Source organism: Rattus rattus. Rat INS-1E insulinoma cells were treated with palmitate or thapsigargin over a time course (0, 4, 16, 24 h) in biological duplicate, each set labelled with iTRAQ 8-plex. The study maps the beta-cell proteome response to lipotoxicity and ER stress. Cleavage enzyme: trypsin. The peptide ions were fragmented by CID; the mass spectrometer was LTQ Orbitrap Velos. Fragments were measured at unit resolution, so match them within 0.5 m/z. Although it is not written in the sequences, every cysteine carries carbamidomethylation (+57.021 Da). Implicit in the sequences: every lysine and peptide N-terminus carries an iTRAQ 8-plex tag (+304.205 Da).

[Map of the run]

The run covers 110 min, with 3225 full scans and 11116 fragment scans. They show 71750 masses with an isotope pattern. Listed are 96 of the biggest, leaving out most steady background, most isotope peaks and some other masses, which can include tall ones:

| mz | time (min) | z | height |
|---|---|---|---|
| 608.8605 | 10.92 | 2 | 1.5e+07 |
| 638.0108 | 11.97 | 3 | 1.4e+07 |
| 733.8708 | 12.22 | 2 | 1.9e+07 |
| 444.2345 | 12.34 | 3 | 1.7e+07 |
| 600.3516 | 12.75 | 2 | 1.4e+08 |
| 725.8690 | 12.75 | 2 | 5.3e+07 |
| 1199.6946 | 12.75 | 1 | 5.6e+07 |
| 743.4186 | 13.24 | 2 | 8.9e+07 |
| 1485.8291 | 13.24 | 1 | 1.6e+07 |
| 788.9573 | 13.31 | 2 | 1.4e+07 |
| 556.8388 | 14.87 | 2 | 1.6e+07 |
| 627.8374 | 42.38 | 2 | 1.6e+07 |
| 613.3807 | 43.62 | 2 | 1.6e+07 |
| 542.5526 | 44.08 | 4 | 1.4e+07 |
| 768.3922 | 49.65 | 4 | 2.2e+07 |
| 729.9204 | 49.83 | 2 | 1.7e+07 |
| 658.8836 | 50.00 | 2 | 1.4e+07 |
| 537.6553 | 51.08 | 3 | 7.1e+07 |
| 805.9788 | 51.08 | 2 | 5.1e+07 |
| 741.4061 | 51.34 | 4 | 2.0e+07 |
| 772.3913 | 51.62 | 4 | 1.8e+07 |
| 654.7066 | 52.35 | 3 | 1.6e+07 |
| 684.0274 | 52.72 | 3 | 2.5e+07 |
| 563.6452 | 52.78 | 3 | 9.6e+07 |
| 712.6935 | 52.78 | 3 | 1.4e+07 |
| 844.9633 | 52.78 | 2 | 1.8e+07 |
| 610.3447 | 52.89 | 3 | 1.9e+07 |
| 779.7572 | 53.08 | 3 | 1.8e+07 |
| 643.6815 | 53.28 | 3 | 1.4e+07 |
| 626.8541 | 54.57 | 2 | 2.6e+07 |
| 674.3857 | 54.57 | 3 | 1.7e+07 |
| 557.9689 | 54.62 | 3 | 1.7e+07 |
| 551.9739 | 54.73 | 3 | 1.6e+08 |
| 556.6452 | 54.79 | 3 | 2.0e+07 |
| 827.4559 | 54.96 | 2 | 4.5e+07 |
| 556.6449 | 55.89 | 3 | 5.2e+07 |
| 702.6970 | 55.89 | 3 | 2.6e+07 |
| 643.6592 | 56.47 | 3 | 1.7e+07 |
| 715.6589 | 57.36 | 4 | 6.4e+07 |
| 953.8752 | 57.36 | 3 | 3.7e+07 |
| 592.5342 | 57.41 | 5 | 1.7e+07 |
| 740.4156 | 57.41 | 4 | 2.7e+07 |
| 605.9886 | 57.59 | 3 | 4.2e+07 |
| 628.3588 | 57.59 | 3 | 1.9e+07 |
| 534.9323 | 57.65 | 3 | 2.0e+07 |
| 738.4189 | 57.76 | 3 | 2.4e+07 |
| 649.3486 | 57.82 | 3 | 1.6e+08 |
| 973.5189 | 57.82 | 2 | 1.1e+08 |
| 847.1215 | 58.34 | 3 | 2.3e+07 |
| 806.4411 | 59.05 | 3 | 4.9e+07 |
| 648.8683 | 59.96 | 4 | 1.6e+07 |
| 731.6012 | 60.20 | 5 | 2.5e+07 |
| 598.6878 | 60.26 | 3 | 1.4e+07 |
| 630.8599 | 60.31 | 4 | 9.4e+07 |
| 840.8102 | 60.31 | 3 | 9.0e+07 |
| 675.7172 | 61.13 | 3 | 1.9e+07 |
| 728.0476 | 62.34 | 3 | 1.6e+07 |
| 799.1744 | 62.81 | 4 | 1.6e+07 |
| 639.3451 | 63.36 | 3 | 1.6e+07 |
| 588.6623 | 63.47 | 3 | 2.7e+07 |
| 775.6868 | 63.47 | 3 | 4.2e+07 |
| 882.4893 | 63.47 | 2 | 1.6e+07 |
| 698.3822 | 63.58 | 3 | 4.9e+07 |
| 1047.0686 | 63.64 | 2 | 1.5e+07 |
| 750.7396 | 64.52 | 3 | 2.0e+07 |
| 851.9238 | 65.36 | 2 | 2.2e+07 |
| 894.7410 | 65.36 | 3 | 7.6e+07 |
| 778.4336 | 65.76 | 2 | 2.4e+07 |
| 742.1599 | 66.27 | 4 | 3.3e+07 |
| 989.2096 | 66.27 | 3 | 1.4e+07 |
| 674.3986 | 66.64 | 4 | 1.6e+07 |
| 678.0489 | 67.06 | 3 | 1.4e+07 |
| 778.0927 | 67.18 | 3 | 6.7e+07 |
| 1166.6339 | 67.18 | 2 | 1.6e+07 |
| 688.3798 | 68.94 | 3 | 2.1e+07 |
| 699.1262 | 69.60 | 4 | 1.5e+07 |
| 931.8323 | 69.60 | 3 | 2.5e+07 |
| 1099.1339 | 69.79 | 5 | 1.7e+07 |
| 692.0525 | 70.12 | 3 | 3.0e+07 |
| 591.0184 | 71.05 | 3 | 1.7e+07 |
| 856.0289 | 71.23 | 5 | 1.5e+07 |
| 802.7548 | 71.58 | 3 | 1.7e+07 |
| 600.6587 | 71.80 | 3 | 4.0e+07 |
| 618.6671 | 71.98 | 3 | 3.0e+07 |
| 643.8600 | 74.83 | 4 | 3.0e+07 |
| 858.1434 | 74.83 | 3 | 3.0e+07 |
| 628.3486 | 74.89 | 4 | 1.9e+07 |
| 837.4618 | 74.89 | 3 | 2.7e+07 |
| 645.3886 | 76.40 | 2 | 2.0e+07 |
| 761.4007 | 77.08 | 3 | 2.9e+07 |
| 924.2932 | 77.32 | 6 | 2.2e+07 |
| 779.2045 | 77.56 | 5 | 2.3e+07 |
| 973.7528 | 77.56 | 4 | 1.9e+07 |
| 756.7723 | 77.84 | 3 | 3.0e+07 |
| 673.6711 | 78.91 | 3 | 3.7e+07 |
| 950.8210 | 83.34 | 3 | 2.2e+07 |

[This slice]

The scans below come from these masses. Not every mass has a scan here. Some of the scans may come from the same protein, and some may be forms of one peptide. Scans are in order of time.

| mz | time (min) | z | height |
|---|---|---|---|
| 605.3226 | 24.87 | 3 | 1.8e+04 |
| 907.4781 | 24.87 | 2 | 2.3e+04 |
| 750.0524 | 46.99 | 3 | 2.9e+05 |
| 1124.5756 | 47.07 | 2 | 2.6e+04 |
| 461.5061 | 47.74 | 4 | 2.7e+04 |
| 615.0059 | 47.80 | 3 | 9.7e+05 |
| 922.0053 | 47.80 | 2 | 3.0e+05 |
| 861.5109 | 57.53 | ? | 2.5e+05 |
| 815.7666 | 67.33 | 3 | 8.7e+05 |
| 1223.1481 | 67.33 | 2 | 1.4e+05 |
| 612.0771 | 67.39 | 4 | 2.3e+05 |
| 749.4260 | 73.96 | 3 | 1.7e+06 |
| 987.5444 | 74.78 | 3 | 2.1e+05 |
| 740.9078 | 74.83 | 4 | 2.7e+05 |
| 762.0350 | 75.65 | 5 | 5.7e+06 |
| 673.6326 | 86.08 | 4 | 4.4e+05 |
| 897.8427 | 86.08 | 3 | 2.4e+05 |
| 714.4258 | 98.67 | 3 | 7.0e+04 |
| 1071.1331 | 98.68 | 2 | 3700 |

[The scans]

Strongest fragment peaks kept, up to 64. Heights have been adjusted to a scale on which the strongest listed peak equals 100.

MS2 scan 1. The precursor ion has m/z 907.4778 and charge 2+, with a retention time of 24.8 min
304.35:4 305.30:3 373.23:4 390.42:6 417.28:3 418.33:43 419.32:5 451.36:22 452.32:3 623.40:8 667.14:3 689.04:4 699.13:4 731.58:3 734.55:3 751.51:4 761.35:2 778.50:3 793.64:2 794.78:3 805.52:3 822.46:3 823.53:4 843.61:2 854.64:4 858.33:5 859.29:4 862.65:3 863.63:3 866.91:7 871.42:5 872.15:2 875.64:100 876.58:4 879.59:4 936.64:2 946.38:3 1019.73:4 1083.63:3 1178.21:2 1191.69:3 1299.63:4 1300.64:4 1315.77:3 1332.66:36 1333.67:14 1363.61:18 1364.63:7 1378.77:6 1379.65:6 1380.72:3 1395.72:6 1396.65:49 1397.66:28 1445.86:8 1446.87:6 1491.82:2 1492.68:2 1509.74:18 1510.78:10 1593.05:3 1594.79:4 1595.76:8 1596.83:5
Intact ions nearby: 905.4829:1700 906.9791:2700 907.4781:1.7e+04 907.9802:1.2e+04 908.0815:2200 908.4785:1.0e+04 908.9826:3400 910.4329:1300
Assigned peaks: y1 at 451.36, y3 at 623.40, y4 at 751.51, y5 at 822.46, y6 at 936.64, y7 at 1083.63, y9 at 1299.63, y10 at 1396.65, b1 at 418.33, b4 at 731.58, b8 at 1191.69, b10 at 1363.61, y5-NH3 at 805.52, y10-H2O at 1378.77, y10-NH3 at 1379.65, a1 at 390.42, b1 13C at 419.32, y1 13C at 452.32, y9 13C at 1300.64, b10 13C at 1364.63, y10-NH3 13C at 1380.72, y10 13C at 1397.66
Leading candidate: LPSEM(ox)NAQGDK
Match probability: 99%
Protein: Testin (Tes, Q2LAP6, Rattus norvegicus)

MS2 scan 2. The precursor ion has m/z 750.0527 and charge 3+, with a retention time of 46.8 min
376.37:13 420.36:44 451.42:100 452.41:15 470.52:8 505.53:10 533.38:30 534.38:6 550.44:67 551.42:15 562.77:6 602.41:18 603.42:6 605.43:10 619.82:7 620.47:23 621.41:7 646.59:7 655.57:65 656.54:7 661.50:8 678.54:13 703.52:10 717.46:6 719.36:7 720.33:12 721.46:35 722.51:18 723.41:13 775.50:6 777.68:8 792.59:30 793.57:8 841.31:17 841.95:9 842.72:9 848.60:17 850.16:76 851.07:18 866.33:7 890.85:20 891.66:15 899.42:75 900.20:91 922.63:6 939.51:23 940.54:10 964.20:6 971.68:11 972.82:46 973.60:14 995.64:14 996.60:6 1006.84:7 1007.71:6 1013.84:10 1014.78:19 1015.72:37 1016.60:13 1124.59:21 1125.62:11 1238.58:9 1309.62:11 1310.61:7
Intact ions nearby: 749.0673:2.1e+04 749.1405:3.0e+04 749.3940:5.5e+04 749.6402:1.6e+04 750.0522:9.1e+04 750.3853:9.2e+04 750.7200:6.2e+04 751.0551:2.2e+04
Assigned peaks: y1 at 451.42, y2 at 550.44, y3 at 678.54, y4 at 792.59, y5 at 939.51, y5(2+) at 470.52, b1 at 376.37, b3 at 605.43, b5 at 848.60, b6 at 995.64, b8 at 1238.58, b8(2+) at 619.82, b9 at 1309.62, b9(2+) at 655.57, b12(2+) at 850.16, b13(2+) at 899.42, y2-NH3 at 533.38, y3-NH3 at 661.50, y4-NH3 at 775.50, y5-NH3 at 922.63, b9-H2O(2+) at 646.59, b7 or y7 at 1124.59, y1 13C at 452.41, y2-NH3 13C at 534.38, y2 13C at 551.42, y4 13C at 793.57, y5 13C at 940.54, b6 13C at 996.60, b9 13C at 1310.61
Leading candidate: ATQQDFENAM(ox)NQVK
Match probability: 99%
Protein: Enoyl-CoA delta isomerase 2 (Eci2, Q5XIC0, Rattus norvegicus)

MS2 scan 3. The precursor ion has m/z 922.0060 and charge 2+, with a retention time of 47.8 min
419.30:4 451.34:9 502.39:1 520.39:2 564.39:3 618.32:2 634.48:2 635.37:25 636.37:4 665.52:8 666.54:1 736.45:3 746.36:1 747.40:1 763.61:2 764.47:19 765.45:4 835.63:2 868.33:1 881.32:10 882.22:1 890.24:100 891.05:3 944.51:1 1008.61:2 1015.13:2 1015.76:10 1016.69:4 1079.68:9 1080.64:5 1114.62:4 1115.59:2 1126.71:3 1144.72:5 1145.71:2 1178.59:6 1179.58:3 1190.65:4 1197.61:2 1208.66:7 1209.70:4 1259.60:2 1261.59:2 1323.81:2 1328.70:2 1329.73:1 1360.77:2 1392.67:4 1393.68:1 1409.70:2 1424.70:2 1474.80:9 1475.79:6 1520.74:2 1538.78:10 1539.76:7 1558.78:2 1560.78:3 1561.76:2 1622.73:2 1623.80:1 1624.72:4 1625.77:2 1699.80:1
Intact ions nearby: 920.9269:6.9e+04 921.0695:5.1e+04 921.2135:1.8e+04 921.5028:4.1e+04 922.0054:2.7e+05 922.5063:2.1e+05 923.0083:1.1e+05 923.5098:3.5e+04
Assigned peaks: y1 at 451.34, y2 at 564.39, y3 at 665.52, y5 at 835.63, y7 at 1079.68, y8 at 1208.66, b1 at 419.30, b3 at 635.37, b4 at 764.47, b8 at 1178.59, b10 at 1392.67, y8-H2O at 1190.65, a4 at 736.45, b3 13C at 636.37, y3 13C at 666.54, b4 13C at 765.45, y7 13C at 1080.64, b8 13C at 1179.58, y8 13C at 1209.70, b10 13C at 1393.68
Leading candidate: NTDEPM(ox)GITLK
Match probability: 99%
Protein: Calcium/calmodulin dependent serine protein kinase (Cask, D4A8M2, Rattus norvegicus)

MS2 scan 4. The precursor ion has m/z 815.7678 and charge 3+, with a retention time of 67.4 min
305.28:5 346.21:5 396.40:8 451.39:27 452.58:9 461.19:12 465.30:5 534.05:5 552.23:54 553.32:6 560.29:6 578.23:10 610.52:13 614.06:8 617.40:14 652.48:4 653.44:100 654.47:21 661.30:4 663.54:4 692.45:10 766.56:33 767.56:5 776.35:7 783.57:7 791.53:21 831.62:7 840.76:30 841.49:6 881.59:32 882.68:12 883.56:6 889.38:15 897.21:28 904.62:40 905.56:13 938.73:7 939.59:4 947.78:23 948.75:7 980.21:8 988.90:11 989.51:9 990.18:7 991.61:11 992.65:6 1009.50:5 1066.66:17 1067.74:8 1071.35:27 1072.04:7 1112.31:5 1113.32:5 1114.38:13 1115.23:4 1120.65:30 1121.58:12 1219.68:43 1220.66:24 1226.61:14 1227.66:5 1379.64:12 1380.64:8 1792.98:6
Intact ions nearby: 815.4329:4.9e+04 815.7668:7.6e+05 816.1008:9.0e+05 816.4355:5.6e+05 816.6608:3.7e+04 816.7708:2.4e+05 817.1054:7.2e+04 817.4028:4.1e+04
Assigned peaks: y1 at 451.39, y2 at 552.23, y3 at 653.44, y4 at 766.56, y5 at 881.59, y6 at 1009.50, y7 at 1066.66, y7(2+) at 534.05, y8 at 1226.61, y8(2+) at 614.06, y9(2+) at 663.54, b1 at 465.30, b2 at 578.23, b3 at 692.45, b4 at 791.53, b5 at 904.62, b7 at 1120.65, b8 at 1219.68, b8(2+) at 610.52, b9 at 1379.64, b12(2+) at 840.76, b13 at 1792.98, b13(2+) at 897.21, b14(2+) at 947.78, b2-H2O at 560.29, b12-H2O(2+) at 831.62, b14-H2O(2+) at 938.73, y1 13C at 452.58, y2 13C at 553.32, y3 13C at 654.47, y4 13C at 767.56, y5 13C at 882.68, b5 13C at 905.56, y7 13C at 1067.74, b7 13C at 1121.58, b8 13C at 1220.66, y8 13C at 1227.66, b9 13C at 1380.64
Leading candidate: CINVLSEVCGQDITTK
Match probability: 99%
Protein: Protein phosphatase 2 scaffold subunit A alpha (Ppp2r1a, A0ABK0M661, Rattus norvegicus)

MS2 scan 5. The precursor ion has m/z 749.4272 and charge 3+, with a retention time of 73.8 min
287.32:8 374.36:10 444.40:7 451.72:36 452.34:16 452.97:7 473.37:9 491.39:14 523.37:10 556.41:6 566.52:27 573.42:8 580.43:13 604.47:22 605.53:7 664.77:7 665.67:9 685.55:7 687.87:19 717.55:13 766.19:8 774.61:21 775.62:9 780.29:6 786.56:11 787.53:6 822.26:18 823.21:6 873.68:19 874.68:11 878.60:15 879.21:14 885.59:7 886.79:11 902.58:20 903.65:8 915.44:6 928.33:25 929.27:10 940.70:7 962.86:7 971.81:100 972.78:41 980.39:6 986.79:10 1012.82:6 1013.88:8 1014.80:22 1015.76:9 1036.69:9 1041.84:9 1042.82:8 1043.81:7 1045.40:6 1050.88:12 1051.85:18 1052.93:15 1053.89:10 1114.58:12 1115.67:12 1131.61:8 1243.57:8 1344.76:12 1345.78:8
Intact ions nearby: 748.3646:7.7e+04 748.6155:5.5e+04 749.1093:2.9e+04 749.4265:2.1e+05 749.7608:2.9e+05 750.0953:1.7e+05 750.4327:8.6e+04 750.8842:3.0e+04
Assigned peaks: y3 at 444.40, y4 at 573.42, y4(2+) at 287.32, y7 at 902.58, y7(2+) at 451.72, y10 at 1131.61, y10(2+) at 566.52, y15(2+) at 822.26, y16(2+) at 878.60, y17(2+) at 928.33, b2 at 491.39, b3 at 604.47, b4 at 717.55, b5 at 774.61, b6 at 873.68, b7 at 986.79, b8 at 1115.67, b11 at 1344.76, b16(2+) at 980.39, b17(2+) at 1036.69, y4-NH3 at 556.41, y6-NH3 at 786.56, y7-NH3 at 885.59, y10-NH3 at 1114.58, y11-NH3 at 1243.57, b2-H2O at 473.37, b3 13C at 605.53, b5 13C at 775.62, y6-NH3 13C at 787.53, b6 13C at 874.68, y7 13C at 903.65, b11 13C at 1345.78
Leading candidate: SVIIGVIEGGDVTEERLR
Match probability: 99%
Protein: Queuine tRNA-ribosyltransferase accessory subunit 2 (Qtrt2, A0A1W2Q6P4, Rattus norvegicus)

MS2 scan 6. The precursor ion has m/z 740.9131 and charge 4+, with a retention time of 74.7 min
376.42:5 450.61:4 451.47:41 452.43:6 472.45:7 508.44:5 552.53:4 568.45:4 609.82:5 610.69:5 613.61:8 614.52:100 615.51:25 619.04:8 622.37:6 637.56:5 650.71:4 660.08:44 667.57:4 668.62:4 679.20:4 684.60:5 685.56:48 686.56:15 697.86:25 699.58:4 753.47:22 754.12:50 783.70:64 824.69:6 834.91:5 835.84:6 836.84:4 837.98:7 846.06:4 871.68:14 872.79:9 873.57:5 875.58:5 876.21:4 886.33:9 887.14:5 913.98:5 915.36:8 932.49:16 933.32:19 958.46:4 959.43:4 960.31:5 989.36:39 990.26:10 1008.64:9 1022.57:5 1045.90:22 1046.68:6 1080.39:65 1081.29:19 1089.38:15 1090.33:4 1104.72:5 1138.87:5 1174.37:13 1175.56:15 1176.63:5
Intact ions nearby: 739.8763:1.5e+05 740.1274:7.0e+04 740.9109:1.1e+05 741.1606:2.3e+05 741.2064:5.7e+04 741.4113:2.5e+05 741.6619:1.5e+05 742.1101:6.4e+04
Assigned peaks: y1 at 451.47, y2 at 614.52, y3 at 685.56, y5 at 871.68, b7 at 1022.57, b14(2+) at 932.49, b15(2+) at 989.36, b16(2+) at 1045.90, b17(2+) at 1089.38, b18(2+) at 1138.87, b19(2+) at 1174.37, y3-H2O at 667.57, b17-H2O(2+) at 1080.39, a1 at 376.42, y1 13C at 452.43, y2 13C at 615.51, y3 13C at 686.56, y5 13C at 872.79
Leading candidate: VAGM(ox)DVELTVEERNLLSVAYK
Match probability: 99%
Protein: 14-3-3 protein epsilon (Ywhae, P62260, Rattus norvegicus)

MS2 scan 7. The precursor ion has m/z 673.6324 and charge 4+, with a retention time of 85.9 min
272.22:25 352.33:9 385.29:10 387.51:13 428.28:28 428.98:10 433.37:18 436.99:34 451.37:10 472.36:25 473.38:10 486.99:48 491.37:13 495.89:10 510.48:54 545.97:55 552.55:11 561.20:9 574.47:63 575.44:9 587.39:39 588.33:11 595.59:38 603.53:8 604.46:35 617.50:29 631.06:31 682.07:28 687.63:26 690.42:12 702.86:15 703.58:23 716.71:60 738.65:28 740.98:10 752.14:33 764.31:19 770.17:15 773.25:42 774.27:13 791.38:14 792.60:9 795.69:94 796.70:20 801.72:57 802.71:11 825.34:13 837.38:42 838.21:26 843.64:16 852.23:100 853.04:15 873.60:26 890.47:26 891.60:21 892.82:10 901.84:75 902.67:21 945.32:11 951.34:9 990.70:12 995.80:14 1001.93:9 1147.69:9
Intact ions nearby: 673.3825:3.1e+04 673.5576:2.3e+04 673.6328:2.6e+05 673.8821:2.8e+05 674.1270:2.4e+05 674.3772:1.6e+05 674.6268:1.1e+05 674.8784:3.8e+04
Assigned peaks: y2 at 272.22, y3 at 385.29, y4 at 472.36, y5 at 587.39, y6(2+) at 510.48, y7(2+) at 545.97, y10(2+) at 716.71, y11(2+) at 773.25, y13(2+) at 901.84, y14(2+) at 951.34, y15(2+) at 1001.93, b1 at 433.37, b3 at 561.20, b4 at 690.42, b5 at 791.38, b6 at 890.47, b8 at 1147.69, b9(2+) at 631.06, b10(2+) at 687.63, b11(2+) at 752.14, b12(2+) at 801.72, y8(2+) or y13-H2O(3+) at 595.59, y12(2+) or b13(2+) at 837.38, y4 13C at 473.38, y5 13C at 588.33
Leading candidate: QGAETVQELLEVAKDSIPR
Match probability: 99%
Protein: Ectonucleoside triphosphate diphosphohydrolase 5 (Entpd5, Q6P6S9, Rattus norvegicus)

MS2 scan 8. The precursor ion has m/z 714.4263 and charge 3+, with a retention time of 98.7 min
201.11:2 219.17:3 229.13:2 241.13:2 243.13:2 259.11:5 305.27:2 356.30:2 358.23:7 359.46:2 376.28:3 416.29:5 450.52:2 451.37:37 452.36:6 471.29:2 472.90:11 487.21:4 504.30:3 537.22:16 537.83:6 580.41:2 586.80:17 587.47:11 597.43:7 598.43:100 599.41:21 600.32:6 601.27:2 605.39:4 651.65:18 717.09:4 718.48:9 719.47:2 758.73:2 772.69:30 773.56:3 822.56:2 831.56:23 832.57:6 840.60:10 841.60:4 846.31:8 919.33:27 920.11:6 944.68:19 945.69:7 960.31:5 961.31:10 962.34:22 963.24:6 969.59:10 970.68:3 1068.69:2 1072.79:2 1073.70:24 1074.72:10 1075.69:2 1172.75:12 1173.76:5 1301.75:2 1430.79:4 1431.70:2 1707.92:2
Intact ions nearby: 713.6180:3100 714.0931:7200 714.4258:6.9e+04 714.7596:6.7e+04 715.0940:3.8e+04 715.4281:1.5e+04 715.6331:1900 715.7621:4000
Assigned peaks: y1 at 451.37, y2 at 598.43, y4 at 840.60, y5 at 969.59, y6 at 1068.69, b1 at 376.28, b2 at 504.30, b3 at 605.39, b4 at 718.48, b5 at 831.56, b5(2+) at 416.29, b6 at 944.68, b6(2+) at 472.90, b7 at 1073.70, b7(2+) at 537.22, b8 at 1172.75, b8(2+) at 586.80, b9 at 1301.75, b9(2+) at 651.65, b10 at 1430.79, b11(2+) at 772.69, b12(2+) at 846.31, y2-H2O at 580.41, y4-H2O at 822.56, y1 13C at 452.36, b4 13C at 719.47, b5 13C at 832.57, y4 13C at 841.60, b6 13C at 945.69, y5 13C at 970.68, b7 13C at 1074.72, b8 13C at 1173.76, b10 13C at 1431.70
Leading candidate: AQTLLLEVEEIFK
Match probability: 99%
Protein: Ectonucleoside triphosphate diphosphohydrolase 5 (Entpd5, Q6P6S9, Rattus norvegicus)

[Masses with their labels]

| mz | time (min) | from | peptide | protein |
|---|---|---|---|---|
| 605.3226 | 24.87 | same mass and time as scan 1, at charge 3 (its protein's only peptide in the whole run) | LPSEM(ox)NAQGDK | Tes (rests on one peptide) |
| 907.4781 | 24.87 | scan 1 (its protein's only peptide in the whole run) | LPSEM(ox)NAQGDK | Tes (rests on one peptide) |
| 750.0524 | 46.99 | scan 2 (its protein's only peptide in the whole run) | ATQQDFENAM(ox)NQVK | Eci2 (rests on one peptide) |
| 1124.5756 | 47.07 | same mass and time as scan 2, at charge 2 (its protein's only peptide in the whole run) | ATQQDFENAM(ox)NQVK | Eci2 (rests on one peptide) |
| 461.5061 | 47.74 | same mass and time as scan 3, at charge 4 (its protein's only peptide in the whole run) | NTDEPM(ox)GITLK | Cask (rests on one peptide) |
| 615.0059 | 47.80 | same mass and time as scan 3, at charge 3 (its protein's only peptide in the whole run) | NTDEPM(ox)GITLK | Cask (rests on one peptide) |
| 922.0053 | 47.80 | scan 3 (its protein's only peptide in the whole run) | NTDEPM(ox)GITLK | Cask (rests on one peptide) |
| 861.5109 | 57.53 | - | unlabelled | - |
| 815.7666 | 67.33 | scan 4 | CINVLSEVCGQDITTK | Ppp2r1a |
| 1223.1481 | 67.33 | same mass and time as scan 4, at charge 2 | CINVLSEVCGQDITTK | Ppp2r1a |
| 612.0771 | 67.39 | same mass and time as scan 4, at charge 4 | CINVLSEVCGQDITTK | Ppp2r1a |
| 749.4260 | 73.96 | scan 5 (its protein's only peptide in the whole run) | SVIIGVIEGGDVTEERLR | Qtrt2 (rests on one peptide) |
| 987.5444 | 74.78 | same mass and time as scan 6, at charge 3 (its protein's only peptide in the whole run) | VAGM(ox)DVELTVEERNLLSVAYK | Ywhae (rests on one peptide) |
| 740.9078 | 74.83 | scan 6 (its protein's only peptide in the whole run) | VAGM(ox)DVELTVEERNLLSVAYK | Ywhae (rests on one peptide) |
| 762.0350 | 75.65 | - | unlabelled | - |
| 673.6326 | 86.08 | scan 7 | QGAETVQELLEVAKDSIPR | Entpd5 |
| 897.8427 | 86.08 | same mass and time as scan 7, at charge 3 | QGAETVQELLEVAKDSIPR | Entpd5 |
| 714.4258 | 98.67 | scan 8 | AQTLLLEVEEIFK | Entpd5 |
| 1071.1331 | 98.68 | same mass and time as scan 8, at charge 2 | AQTLLLEVEEIFK | Entpd5 |

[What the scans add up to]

- Scans 7 and 8: 2 peptides of Ectonucleoside triphosphate diphosphohydrolase 5 (Entpd5, Q6P6S9, Rattus norvegicus). These scans cover residues 98-116 and 140-152 of its 427 residues.